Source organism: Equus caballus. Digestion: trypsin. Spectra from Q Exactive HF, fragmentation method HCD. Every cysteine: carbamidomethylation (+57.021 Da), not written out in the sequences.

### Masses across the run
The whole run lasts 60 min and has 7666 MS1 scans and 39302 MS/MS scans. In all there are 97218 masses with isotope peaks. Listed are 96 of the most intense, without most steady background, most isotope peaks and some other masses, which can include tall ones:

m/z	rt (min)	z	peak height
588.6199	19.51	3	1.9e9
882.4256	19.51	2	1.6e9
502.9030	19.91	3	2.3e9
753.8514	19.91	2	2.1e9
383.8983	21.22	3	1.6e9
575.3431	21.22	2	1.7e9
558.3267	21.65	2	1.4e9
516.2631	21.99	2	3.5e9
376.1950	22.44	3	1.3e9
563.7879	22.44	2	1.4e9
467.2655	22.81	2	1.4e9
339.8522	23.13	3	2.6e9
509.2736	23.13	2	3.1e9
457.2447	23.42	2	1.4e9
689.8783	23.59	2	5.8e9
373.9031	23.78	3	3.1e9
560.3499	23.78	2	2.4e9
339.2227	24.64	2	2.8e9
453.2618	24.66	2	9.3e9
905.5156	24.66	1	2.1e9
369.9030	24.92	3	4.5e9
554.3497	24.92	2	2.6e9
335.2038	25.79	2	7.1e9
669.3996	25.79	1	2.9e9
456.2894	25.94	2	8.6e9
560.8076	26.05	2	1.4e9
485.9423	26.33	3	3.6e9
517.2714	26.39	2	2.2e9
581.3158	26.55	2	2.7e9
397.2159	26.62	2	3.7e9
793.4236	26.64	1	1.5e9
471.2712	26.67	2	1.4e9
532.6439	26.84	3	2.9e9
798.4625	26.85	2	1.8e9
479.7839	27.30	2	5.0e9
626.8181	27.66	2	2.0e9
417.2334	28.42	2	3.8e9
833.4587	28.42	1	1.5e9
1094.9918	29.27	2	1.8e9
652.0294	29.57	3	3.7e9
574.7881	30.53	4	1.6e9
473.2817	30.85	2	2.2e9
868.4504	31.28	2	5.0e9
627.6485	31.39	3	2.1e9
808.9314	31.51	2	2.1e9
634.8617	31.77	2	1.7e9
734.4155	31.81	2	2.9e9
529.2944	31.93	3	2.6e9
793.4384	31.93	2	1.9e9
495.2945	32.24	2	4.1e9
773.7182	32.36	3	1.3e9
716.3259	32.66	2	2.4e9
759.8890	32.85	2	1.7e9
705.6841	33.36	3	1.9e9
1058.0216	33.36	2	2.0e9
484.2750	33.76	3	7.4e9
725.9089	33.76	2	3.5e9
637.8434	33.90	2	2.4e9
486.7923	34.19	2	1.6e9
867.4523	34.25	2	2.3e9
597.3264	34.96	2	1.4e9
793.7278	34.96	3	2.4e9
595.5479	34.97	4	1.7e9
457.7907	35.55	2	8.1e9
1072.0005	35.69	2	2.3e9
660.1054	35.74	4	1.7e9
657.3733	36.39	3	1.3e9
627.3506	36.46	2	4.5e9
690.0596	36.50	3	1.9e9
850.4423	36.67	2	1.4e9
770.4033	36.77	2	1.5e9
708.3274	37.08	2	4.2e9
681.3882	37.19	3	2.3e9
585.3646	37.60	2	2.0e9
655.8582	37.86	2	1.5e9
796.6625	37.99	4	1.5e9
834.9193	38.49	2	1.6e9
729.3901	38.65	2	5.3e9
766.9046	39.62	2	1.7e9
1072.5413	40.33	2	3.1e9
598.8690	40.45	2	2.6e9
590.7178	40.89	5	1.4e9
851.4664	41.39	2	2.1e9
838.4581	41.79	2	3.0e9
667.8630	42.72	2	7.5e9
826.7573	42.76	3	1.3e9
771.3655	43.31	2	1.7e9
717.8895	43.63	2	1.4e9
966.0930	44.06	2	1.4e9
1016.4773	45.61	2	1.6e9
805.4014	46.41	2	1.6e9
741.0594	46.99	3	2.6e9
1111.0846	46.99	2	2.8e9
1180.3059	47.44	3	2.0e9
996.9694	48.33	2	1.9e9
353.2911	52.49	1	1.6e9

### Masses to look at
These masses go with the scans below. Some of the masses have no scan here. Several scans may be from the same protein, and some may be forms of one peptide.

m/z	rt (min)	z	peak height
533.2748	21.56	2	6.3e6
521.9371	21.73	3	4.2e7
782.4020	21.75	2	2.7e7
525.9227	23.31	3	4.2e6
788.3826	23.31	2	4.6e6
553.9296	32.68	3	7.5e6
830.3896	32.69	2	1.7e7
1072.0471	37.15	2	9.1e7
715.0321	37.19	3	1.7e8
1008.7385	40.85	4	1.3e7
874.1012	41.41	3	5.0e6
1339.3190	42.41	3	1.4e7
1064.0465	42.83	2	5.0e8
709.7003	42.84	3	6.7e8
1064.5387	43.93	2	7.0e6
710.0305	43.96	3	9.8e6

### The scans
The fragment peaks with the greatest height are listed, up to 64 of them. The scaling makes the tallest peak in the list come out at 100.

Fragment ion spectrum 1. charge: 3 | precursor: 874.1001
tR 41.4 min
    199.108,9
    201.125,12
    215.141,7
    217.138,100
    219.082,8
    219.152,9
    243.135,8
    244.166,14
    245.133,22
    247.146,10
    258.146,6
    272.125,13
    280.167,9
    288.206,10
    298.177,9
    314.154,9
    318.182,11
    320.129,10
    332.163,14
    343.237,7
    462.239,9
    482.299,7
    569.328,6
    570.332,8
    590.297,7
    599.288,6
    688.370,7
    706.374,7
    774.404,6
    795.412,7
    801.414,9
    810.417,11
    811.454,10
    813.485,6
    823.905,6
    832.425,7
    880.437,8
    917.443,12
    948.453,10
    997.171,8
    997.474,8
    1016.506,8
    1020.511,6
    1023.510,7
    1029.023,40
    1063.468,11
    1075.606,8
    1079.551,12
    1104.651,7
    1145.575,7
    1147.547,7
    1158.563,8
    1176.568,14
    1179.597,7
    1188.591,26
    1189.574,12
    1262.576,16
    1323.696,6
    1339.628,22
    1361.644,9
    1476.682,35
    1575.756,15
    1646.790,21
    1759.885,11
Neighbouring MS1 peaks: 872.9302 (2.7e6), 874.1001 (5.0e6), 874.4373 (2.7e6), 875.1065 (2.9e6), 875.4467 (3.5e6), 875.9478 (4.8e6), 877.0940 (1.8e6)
Proposed sequence: MISMTPTVIAVHYLDQTEQWEK [99%]
Protein: Complement C3 (C3, A0A9L0RG95)
Assigned peaks:
- 199.108: internal-TP
- 201.125: internal-IS
- 217.138: a2
- 219.082: internal-SM
- 245.133: b2
- 258.146: y2-H2O
- 280.167: internal-PTV-H2O
- 298.177: internal-PTV
- 314.154: b3-H2O
- 320.129: internal-SMT
- 332.163: b3
- 462.239: y3
- 482.299: internal-PTVIA
- 590.297: y4
- 823.905: y13 2+
- 880.437: y14 2+
- 948.453: y7
- 1020.511: y17-NH3 2+
- 1029.023: y17 2+
- 1063.468: y8
- 1079.551: y18 2+
- 1158.563: y9-H2O
- 1176.568: y9
- 1179.597: y20-H2O 2+
- 1188.591: y20 2+
- 1339.628: y10
- 1476.682: y11
- 1575.756: y12
- 1646.790: y13
- 1759.885: y14

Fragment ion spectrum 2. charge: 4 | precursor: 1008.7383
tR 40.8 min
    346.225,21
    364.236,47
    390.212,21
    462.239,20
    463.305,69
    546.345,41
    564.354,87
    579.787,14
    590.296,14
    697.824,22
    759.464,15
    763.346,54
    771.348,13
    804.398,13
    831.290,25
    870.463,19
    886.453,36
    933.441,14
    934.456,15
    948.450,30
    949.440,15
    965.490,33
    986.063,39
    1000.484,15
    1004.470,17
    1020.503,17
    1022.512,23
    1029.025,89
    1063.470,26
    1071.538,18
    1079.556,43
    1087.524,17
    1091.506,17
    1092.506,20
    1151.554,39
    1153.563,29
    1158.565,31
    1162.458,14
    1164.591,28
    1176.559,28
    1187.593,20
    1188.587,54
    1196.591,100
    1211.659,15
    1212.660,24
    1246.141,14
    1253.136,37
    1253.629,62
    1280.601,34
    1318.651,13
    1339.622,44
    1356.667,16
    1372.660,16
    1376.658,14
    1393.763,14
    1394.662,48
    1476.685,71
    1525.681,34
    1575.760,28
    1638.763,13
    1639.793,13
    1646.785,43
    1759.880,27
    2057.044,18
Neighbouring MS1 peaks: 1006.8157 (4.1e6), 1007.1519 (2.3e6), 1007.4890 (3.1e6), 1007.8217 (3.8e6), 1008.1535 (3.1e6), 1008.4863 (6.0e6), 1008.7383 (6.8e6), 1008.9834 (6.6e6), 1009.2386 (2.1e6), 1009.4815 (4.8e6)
Proposed sequence: HLIVTPSGCGEQ(+0.98)NMISM(+15.99)TPTVIAVHYLDQTEQWEK picked at isotope +2 [75%]; HLIVTPSGCGEQN(+0.98)MISM(+15.99)TPTVIAVHYLDQTEQWEK picked at isotope +2 [15%]
Protein: Complement C3 (C3, A0A9L0RG95)
Assigned peaks (first sequence):
- 346.225: b3-H2O
- 364.236: b3
- 462.239: y3
- 463.305: b4
- 546.345: b5-H2O
- 564.354: b5
- 579.787: y9-H2O 2+
- 590.296: y4
- 697.824: b13 2+
- 763.346: b14 2+
- 948.450: y7
- 965.490: b9
- 1020.503: y17-NH3 2+
- 1022.512: b10
- 1029.025: y17 2+
- 1063.470: y8
- 1079.556: y18 2+
- 1151.554: b11
- 1158.565: y9-H2O
- 1164.591: y20-CH4SO 2+
- 1176.559: y9
- 1187.593: y20-H2O 2+
- 1196.591: y20 2+
- 1253.136: y21 2+
- 1253.629: y21 2+ isotope
- 1280.601: b12
- 1318.651: y22 2+
- 1339.622: y10
- 1394.662: b13
- 1476.685: y11
- 1525.681: b14
- 1575.760: y12
- 1638.763: b15
- 1646.785: y13
- 1759.880: y14
- 2057.044: y17

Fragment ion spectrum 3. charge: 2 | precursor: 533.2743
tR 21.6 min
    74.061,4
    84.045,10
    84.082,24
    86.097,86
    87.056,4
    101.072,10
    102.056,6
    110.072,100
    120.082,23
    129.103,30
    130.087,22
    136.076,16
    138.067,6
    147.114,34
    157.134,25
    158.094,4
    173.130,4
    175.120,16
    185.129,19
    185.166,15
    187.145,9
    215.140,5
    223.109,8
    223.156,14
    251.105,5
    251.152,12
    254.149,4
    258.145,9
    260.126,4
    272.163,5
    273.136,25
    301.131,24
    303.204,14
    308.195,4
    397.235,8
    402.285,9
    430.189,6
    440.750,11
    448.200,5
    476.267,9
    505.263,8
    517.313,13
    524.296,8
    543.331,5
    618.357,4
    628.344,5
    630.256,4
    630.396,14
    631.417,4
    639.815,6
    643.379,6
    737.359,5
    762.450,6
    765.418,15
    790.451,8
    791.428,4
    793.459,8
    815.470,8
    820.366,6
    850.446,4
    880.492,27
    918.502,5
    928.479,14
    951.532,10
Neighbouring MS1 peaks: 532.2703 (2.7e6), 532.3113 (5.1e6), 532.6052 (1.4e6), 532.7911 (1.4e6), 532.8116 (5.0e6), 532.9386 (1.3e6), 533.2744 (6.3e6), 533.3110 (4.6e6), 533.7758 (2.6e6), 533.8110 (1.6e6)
Proposed sequence: HYFISDGVK [99%]
Protein: Complement C3 (C3, A0A9L0RG95)
Assigned peaks:
- 84.082: K-NH3 immonium
- 86.097: L/I immonium
- 110.072: H immonium
- 120.082: F immonium
- 129.103: y1-H2O
- 130.087: y1-NH3
- 136.076: Y immonium
- 147.114: y1
- 273.136: a2
- 301.131: b2
- 303.204: y3
- 430.189: b3-H2O
- 448.200: b3
- 505.263: y5
- 765.418: y7
- 820.366: b7
- 928.479: y8

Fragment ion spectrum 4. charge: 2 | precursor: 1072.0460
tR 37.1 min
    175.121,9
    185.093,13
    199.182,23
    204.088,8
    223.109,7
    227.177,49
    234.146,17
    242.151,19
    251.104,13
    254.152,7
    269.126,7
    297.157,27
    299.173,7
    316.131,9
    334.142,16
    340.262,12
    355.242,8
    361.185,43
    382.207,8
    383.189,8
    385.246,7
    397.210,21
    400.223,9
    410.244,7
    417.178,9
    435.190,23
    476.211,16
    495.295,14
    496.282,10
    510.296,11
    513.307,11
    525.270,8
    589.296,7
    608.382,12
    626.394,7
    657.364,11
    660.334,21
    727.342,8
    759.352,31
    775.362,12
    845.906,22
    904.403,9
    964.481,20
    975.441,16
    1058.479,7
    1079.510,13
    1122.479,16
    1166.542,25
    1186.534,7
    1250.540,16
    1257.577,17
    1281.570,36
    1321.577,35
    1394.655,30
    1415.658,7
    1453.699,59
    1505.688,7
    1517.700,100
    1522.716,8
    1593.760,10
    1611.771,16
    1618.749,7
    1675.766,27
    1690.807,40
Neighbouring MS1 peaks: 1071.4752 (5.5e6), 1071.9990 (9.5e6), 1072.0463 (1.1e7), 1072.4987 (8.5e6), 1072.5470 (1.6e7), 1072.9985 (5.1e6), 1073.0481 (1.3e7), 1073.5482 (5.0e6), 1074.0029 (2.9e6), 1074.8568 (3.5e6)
Proposed sequence: ILLQGTPVAQM(+15.99)AEDAIDGER [99%]
Protein: Complement C3 (C3, A0A9L0RG95)
Assigned peaks:
- 175.121: y1
- 199.182: a2
- 227.177: b2
- 242.151: internal-LQ
- 299.173: internal-LQG
- 340.262: b3
- 361.185: y3
- 400.223: internal-LQGT
- 476.211: y4
- 589.296: y5
- 608.382: b6-H2O
- 626.394: b6
- 660.334: y6
- 759.352: y14 2+
- 775.362: y7
- 904.403: y8
- 975.441: y9
- 1058.479: y10-CH4SO
- 1122.479: y10
- 1186.534: y11-CH4SO
- 1250.540: y11
- 1257.577: y12-CH4SO
- 1321.577: y12
- 1453.699: y14-CH4SO
- 1517.700: y14
- 1611.771: y16-CH4SO
- 1618.749: y15
- 1675.766: y16
Probable second peptide in the scan: YSTTPAQLDSDGSYFLYSK/2 at m/z 1072.00, with y2 234.146, b2 251.104, y3 397.210, y4 510.296, y5 657.364, y8 964.481, y9 1079.510, y10 1166.542, y11 1281.570, y12 1394.655, y13 1522.716, y14 1593.760, y15 1690.807

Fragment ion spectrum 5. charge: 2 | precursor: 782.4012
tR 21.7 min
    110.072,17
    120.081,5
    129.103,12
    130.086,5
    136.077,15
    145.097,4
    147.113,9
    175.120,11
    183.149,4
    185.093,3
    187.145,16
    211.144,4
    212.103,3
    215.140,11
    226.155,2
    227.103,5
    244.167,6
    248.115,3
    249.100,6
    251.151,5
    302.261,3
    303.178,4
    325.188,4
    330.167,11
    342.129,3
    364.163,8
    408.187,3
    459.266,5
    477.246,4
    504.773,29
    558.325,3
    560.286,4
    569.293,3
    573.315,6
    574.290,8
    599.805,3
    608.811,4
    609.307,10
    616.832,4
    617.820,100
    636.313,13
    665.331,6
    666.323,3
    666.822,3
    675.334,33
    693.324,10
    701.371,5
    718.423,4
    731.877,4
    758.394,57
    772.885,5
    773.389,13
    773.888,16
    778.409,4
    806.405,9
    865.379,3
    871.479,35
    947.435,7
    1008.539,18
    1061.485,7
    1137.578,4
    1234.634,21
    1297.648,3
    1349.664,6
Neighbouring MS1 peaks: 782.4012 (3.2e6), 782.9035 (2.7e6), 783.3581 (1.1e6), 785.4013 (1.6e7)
Proposed sequence: TLDPEHLGQNGVQR [99%]
Protein: Complement C3 (C3, A0A9L0RG95)
Assigned peaks:
- 110.072: H immonium
- 175.120: y1
- 187.145: a2
- 215.140: b2
- 227.103: internal-PE
- 251.151: internal-HL
- 303.178: y2
- 330.167: b3
- 342.129: internal-DPE
- 364.163: internal-PEH
- 459.266: y4
- 477.246: internal-PEHL
- 504.773: y9 2+
- 560.286: y10-H2O 2+
- 569.293: y10 2+
- 573.315: y5
- 608.811: y11-H2O 2+
- 609.307: y11-NH3 2+
- 617.820: y11 2+
- 665.331: a6
- 666.323: y12-H2O 2+
- 666.822: y12-NH3 2+
- 675.334: y12 2+
- 693.324: b6
- 701.371: y6
- 731.877: y13 2+
- 758.394: y7
- 773.389: parent-H2O 2+
- 773.888: parent-NH3 2+
- 778.409: a7
- 806.405: b7
- 871.479: y8
- 1008.539: y9
- 1137.578: y10
- 1234.634: y11
- 1349.664: y12

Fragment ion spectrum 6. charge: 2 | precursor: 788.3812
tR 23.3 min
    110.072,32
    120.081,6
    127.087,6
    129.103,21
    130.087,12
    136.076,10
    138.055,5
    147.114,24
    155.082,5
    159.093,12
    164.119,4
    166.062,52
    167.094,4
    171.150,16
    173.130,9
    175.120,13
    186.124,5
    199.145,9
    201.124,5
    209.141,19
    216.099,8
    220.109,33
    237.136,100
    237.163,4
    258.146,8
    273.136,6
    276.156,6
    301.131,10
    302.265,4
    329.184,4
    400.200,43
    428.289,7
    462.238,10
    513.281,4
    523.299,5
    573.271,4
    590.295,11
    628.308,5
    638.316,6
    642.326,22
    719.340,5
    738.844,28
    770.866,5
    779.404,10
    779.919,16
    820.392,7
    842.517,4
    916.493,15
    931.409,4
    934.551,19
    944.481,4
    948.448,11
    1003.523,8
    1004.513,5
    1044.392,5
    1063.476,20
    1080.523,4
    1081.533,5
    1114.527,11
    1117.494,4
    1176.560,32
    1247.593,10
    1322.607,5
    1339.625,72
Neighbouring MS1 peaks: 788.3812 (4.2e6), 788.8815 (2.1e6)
Compared with scan 1, the neutral mass is about 1044.53 Da lighter. Recurring here: that scan's y3, y4, y7, y8, y9 and y10.
Proposed sequence: VHYLDQTEQWEK [99%]
Protein: Complement C3 (C3, A0A9L0RG95)
Assigned peaks:
- 110.072: H immonium
- 129.103: y1-H2O
- 130.087: y1-NH3
- 136.076: Y immonium
- 147.114: y1
- 159.093: W immonium
- 209.141: a2
- 237.136: b2
- 258.146: y2-H2O
- 273.136: internal-HY-CO
- 276.156: y2
- 301.131: internal-HY
- 400.200: b3
- 462.238: y3
- 513.281: b4
- 573.271: y4-NH3
- 590.295: y4
- 628.308: b5
- 719.340: y5
- 738.844: y11 2+
- 820.392: y6
- 948.448: y7
- 1063.476: y8
- 1114.527: b9
- 1176.560: y9
- 1322.607: y10-NH3
- 1339.625: y10

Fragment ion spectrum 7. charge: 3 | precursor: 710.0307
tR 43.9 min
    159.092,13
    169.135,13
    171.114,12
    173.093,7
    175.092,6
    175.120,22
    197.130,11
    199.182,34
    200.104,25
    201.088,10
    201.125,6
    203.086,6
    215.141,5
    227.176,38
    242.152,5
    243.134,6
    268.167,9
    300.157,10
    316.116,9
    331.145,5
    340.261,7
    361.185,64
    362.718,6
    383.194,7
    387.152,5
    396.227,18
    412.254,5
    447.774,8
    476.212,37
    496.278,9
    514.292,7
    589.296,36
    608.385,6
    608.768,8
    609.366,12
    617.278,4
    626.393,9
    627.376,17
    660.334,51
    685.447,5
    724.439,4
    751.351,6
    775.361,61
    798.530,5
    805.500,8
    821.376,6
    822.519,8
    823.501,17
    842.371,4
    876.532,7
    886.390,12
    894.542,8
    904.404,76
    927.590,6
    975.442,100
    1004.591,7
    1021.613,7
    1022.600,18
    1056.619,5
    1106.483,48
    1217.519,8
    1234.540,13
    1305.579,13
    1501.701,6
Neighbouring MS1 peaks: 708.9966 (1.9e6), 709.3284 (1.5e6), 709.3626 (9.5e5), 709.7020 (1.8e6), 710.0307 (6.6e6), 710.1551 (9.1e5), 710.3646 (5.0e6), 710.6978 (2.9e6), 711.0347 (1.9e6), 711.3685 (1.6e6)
Against scan 4, this peptide measures about 15.01 Da lighter. The peaks in common include that scan's y1, y3, y4, y5, y6, y7, y8 and y9.
Proposed sequence: ILLQ(+0.98)GTPVAQMAEDAIDGER [95%]
Protein: Complement C3 (C3, A0A9L0RG95)
Assigned peaks:
- 169.135: internal-PV-CO
- 171.114: internal-VA
- 173.093: internal-AE-CO
- 175.092: internal-MA-CO
- 175.120: y1
- 197.130: internal-PV
- 199.182: a2
- 200.104: internal-AQ
- 201.088: internal-AE
- 203.086: internal-MA
- 215.141: internal-LQ(+0.98)-CO
- 227.176: b2
- 243.134: internal-LQ(+0.98)
- 268.167: internal-PVA
- 300.157: internal-LQ(+0.98)G
- 316.116: internal-AED
- 331.145: internal-AQM
- 340.261: b3
- 361.185: y3
- 387.152: internal-AEDA
- 396.227: internal-PVAQ
- 476.212: y4
- 589.296: y5
- 608.768: y11-H2O 2+
- 609.366: b6-H2O
- 627.376: b6
- 660.334: y6
- 751.351: y14 2+
- 775.361: y7
- 821.376: y16-H2O 2+
- 823.501: b8
- 886.390: y8-H2O
- 894.542: b9
- 904.404: y8
- 975.442: y9
- 1004.591: b10-H2O
- 1022.600: b10
- 1106.483: y10
- 1217.519: y11-NH3
- 1234.540: y11
- 1305.579: y12
- 1501.701: y14

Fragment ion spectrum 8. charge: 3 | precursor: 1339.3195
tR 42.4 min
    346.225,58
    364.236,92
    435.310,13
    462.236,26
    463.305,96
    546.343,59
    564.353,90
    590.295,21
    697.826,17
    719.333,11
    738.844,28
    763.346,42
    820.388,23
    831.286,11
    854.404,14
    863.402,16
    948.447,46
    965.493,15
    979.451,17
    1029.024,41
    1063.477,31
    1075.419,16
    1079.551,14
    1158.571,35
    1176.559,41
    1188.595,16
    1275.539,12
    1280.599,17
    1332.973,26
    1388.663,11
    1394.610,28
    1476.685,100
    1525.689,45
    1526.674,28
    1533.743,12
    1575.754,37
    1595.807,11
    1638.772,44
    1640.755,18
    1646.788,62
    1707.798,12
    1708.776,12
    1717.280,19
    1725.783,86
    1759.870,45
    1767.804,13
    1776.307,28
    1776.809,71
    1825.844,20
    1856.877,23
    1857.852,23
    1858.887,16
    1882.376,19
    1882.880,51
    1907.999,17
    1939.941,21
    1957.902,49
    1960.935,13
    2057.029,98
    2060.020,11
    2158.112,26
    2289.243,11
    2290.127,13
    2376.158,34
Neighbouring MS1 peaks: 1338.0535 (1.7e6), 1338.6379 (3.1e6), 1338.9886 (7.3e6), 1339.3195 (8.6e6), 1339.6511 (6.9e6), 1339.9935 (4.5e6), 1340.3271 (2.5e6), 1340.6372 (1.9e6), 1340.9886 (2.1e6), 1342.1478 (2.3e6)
Proposed sequence: HLIVTPSGCGEQ(+0.98)NMISMTPTVIAVHYLDQTEQWEK picked at isotope +2 [85%]; HLIVTPSGCGEQN(+0.98)MISMTPTVIAVHYLDQTEQWEK picked at isotope +2 [5%]
Protein: Complement C3 (C3, A0A9L0RG95)
Assigned peaks (first sequence):
- 346.225: b3-H2O
- 364.236: b3
- 435.310: a4
- 462.236: y3
- 463.305: b4
- 546.343: b5-H2O
- 564.353: b5
- 590.295: y4
- 697.826: b13 2+
- 719.333: y5
- 738.844: y11 2+
- 763.346: b14 2+
- 820.388: y6
- 854.404: b16-H2O 2+
- 863.402: b16 2+
- 948.447: y7
- 965.493: b9
- 979.451: b18 2+
- 1029.024: y17 2+
- 1063.477: y8
- 1079.551: y18 2+
- 1176.559: y9
- 1188.595: y20 2+
- 1280.599: b12
- 1332.973: parent-NH3 3+
- 1476.685: y11
- 1525.689: b14
- 1533.743: b28 2+
- 1575.754: y12
- 1638.772: b15
- 1646.788: y13
- 1707.798: b16-H2O
- 1708.776: b16-NH3
- 1717.280: y30-NH3 2+
- 1725.783: b16
- 1759.870: y14
- 1776.307: y31 2+
- 1776.809: y31 2+ isotope
- 1825.844: y32 2+
- 1882.376: y33 2+
- 1882.880: y33 2+ isotope
- 1957.902: b18
- 2057.029: y17
- 2158.112: y18
- 2376.158: y20

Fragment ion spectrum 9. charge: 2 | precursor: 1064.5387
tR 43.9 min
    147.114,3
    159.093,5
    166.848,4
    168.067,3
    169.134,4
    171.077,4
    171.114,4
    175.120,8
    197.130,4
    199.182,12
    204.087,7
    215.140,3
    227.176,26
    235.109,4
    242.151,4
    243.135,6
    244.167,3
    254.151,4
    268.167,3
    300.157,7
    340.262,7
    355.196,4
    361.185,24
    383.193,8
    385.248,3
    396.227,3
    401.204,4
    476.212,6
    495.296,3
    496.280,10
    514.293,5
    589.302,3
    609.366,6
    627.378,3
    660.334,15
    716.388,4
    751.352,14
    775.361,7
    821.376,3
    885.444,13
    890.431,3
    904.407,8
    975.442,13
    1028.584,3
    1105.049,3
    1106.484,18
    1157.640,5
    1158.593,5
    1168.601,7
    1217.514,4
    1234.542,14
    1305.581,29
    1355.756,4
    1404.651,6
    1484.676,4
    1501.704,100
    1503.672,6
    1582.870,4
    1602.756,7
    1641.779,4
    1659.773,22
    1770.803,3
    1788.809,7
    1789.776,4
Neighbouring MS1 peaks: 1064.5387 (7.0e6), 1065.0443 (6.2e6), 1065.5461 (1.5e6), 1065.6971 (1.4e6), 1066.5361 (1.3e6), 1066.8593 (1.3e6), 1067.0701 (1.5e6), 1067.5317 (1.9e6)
Same neutral mass as scan 7, in a different charge state and at about the same time. Shared peaks include that scan's y7, y8, y9, y10, y11, y12, y14 and y14 2+.
Proposed sequence: ILLQ(+0.98)GTPVAQMAEDAIDGER [99%]
Protein: Complement C3 (C3, A0A9L0RG95)
Assigned peaks:
- 169.134: internal-PV-CO
- 171.114: internal-VA
- 175.120: y1
- 197.130: internal-PV
- 199.182: a2
- 215.140: internal-LQ(+0.98)-CO
- 227.176: b2
- 243.135: internal-LQ(+0.98)
- 268.167: internal-PVA
- 300.157: internal-LQ(+0.98)G
- 340.262: b3
- 361.185: y3
- 396.227: internal-PVAQ
- 401.204: internal-LQ(+0.98)GT
- 476.212: y4
- 589.302: y5
- 609.366: b6-H2O
- 627.378: b6
- 660.334: y6
- 751.352: y14 2+
- 775.361: y7
- 904.407: y8
- 975.442: y9
- 1106.484: y10
- 1217.514: y11-NH3
- 1234.542: y11
- 1305.581: y12
- 1404.651: y13
- 1484.676: y14-NH3
- 1501.704: y14
- 1602.756: y15
- 1659.773: y16
- 1770.803: y17-H2O
- 1788.809: y17

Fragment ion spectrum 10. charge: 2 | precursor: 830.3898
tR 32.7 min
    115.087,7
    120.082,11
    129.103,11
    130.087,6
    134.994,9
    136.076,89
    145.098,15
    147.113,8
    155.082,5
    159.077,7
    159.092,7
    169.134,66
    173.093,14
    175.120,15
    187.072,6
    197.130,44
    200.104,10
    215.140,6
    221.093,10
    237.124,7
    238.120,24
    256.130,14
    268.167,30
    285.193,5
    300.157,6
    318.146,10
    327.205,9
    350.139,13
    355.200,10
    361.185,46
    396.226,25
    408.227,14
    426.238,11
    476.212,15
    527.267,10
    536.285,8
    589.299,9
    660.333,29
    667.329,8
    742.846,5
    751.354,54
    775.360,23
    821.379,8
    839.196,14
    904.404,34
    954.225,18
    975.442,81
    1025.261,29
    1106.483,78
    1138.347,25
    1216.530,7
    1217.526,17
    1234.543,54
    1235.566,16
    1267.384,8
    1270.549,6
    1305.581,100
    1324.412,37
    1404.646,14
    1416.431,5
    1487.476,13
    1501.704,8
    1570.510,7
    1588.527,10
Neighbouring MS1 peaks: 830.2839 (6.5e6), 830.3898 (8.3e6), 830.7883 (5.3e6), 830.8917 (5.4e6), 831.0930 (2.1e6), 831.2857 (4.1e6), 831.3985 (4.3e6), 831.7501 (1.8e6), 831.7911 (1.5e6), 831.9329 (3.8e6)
Compared with scan 9, the neutral mass is about 468.30 Da lighter. Shared peaks include that scan's y8, y9, y10, y11, y12, y13, y14 and y14 2+. Shifted by that mass: that scan's b6 to 159.077 (b2 here).
Proposed sequence: GTPVAQMAEDAIDGER [99%]
Protein: Complement C3 (C3, A0A9L0RG95)
Assigned peaks:
- 159.077: b2
- 169.134: internal-PV-CO
- 175.120: y1
- 187.072: internal-DA
- 197.130: internal-PV
- 200.104: internal-AQ
- 238.120: b3-H2O
- 256.130: b3
- 268.167: internal-PVA
- 300.157: internal-DAI
- 327.205: a4
- 355.200: b4
- 361.185: y3
- 396.226: internal-PVAQ
- 408.227: b5-H2O
- 426.238: b5
- 476.212: y4
- 527.267: internal-PVAQM
- 536.285: b6-H2O
- 589.299: y5
- 660.333: y6
- 667.329: b7-H2O
- 742.846: y14-NH3 2+
- 751.354: y14 2+
- 775.360: y7
- 821.379: parent-H2O 2+
- 904.404: y8
- 975.442: y9
- 1106.483: y10
- 1216.530: y11-H2O
- 1217.526: y11-NH3
- 1234.543: y11
- 1305.581: y12
- 1404.646: y13
- 1501.704: y14

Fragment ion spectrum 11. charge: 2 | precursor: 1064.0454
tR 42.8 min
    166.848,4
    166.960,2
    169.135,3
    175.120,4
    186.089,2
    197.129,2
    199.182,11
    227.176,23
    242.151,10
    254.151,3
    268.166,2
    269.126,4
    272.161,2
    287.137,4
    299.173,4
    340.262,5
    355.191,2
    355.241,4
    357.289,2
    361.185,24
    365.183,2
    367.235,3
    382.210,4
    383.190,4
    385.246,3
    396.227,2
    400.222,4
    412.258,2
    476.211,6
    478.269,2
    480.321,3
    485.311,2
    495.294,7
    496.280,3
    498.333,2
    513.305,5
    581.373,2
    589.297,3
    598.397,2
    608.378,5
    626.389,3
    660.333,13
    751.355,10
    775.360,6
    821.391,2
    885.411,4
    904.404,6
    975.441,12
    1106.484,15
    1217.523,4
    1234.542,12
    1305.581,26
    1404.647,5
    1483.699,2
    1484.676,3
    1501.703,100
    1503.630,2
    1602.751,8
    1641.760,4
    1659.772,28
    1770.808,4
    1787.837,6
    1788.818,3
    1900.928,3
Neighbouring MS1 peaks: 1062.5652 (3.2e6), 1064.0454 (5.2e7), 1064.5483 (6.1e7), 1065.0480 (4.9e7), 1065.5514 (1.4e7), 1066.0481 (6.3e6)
Relative to scan 9, this peptide measures about 0.99 Da lighter. The peaks in common include scan 9's y10, y11, y12, y13, y14, y14 2+, y15 and y16. Shifted by that mass: scan 9's b6 to 626.389, y17 to 1787.837.
Proposed sequence: ILLQGTPVAQMAEDAIDGER [99%]
Protein: Complement C3 (C3, A0A9L0RG95)
Assigned peaks:
- 169.135: internal-PV-CO
- 175.120: y1
- 186.089: internal-QG
- 197.129: internal-PV
- 199.182: a2
- 227.176: b2
- 242.151: internal-LQ
- 268.166: internal-PVA
- 287.137: y2-NH3
- 299.173: internal-LQG
- 340.262: b3
- 361.185: y3
- 396.227: internal-PVAQ
- 400.222: internal-LQGT
- 412.258: internal-LLQG
- 476.211: y4
- 589.297: y5
- 598.397: a6
- 608.378: b6-H2O
- 626.389: b6
- 660.333: y6
- 751.355: y14 2+
- 775.360: y7
- 821.391: y16-H2O 2+
- 885.411: y17-H2O 2+
- 904.404: y8
- 975.441: y9
- 1106.484: y10
- 1217.523: y11-NH3
- 1234.542: y11
- 1305.581: y12
- 1404.647: y13
- 1483.699: y14-H2O
- 1484.676: y14-NH3
- 1501.703: y14
- 1602.751: y15
- 1641.760: y16-H2O
- 1659.772: y16
- 1770.808: y17-NH3
- 1787.837: y17
- 1900.928: y18

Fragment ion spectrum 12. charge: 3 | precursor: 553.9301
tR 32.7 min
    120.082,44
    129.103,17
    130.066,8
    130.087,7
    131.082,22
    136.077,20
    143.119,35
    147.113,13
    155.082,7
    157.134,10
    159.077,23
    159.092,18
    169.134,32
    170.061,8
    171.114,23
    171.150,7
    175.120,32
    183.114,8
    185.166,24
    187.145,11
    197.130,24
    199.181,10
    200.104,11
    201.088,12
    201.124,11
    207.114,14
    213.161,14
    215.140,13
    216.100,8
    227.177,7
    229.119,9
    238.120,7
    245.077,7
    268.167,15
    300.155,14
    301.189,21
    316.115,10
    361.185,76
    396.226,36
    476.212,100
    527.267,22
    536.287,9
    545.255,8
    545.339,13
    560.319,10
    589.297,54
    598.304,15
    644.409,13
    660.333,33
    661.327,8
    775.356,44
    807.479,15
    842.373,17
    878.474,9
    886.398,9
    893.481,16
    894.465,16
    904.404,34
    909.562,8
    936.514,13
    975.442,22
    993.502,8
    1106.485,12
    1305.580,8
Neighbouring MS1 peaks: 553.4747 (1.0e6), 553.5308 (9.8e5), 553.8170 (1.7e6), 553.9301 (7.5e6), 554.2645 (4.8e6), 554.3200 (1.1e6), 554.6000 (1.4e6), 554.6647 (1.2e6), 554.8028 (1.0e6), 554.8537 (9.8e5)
Same neutral mass as scan 10, in a different charge state and at about the same time. Shared peaks include that scan's y4, y5, y6, y7, y8, y9, y10 and y12.
Proposed sequence: GTPVAQMAEDAIDGER [99%]
Protein: Complement C3 (C3, A0A9L0RG95)
Assigned peaks:
- 131.082: a2
- 143.119: internal-VA-CO
- 159.077: b2
- 169.134: internal-PV-CO
- 171.114: internal-VA
- 175.120: y1
- 197.130: internal-PV
- 200.104: internal-AQ
- 201.088: internal-AE
- 201.124: internal-ID-CO
- 229.119: internal-ID
- 238.120: b3-H2O
- 245.077: internal-ED
- 268.167: internal-PVA
- 300.155: internal-DAI
- 316.115: internal-AED
- 361.185: y3
- 396.226: internal-PVAQ
- 476.212: y4
- 527.267: internal-PVAQM
- 536.287: b6-H2O
- 589.297: y5
- 598.304: internal-PVAQMA
- 660.333: y6
- 775.356: y7
- 886.398: y8-H2O
- 904.404: y8
- 975.442: y9
- 1106.485: y10
- 1305.580: y12

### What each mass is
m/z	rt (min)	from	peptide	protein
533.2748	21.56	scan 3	HYFISDGVK	Complement C3 (A0A9L0RG95)
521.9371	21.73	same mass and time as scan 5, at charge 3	TLDPEHLGQNGVQR	Complement C3 (A0A9L0RG95)
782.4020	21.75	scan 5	TLDPEHLGQNGVQR	Complement C3 (A0A9L0RG95)
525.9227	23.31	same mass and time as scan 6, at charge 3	VHYLDQTEQWEK	Complement C3 (A0A9L0RG95)
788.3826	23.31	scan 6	VHYLDQTEQWEK	Complement C3 (A0A9L0RG95)
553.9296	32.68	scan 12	GTPVAQMAEDAIDGER	Complement C3 (A0A9L0RG95)
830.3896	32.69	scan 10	GTPVAQMAEDAIDGER	Complement C3 (A0A9L0RG95)
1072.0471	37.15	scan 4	ILLQGTPVAQM(+15.99)AEDAIDGER	Complement C3 (A0A9L0RG95)
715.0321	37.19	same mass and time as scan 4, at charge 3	ILLQGTPVAQM(+15.99)AEDAIDGER	Complement C3 (A0A9L0RG95)
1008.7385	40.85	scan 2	HLIVTPSGCGEQ(+0.98)NMISM(+15.99)TPTVIAVHYLDQTEQWEK picked at isotope +2 (uncertain)	Complement C3 (A0A9L0RG95)
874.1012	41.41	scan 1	MISMTPTVIAVHYLDQTEQWEK	Complement C3 (A0A9L0RG95)
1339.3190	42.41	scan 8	HLIVTPSGCGEQ(+0.98)NMISMTPTVIAVHYLDQTEQWEK picked at isotope +2	Complement C3 (A0A9L0RG95)
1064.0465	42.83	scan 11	ILLQGTPVAQMAEDAIDGER	Complement C3 (A0A9L0RG95)
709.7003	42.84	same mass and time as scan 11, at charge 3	ILLQGTPVAQMAEDAIDGER	Complement C3 (A0A9L0RG95)
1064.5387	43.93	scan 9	ILLQ(+0.98)GTPVAQMAEDAIDGER	Complement C3 (A0A9L0RG95)
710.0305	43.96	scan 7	ILLQ(+0.98)GTPVAQMAEDAIDGER	Complement C3 (A0A9L0RG95)

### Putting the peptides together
- Scans 1, 2, 3, 4, 5, 6, 7, 8, 9, 10, 11 and 12: 7 peptides of Complement C3 (C3, A0A9L0RG95). These scans cover residues 991-999, 1019-1032, 1053-1072 and 1075-1109 of its 1736 residues.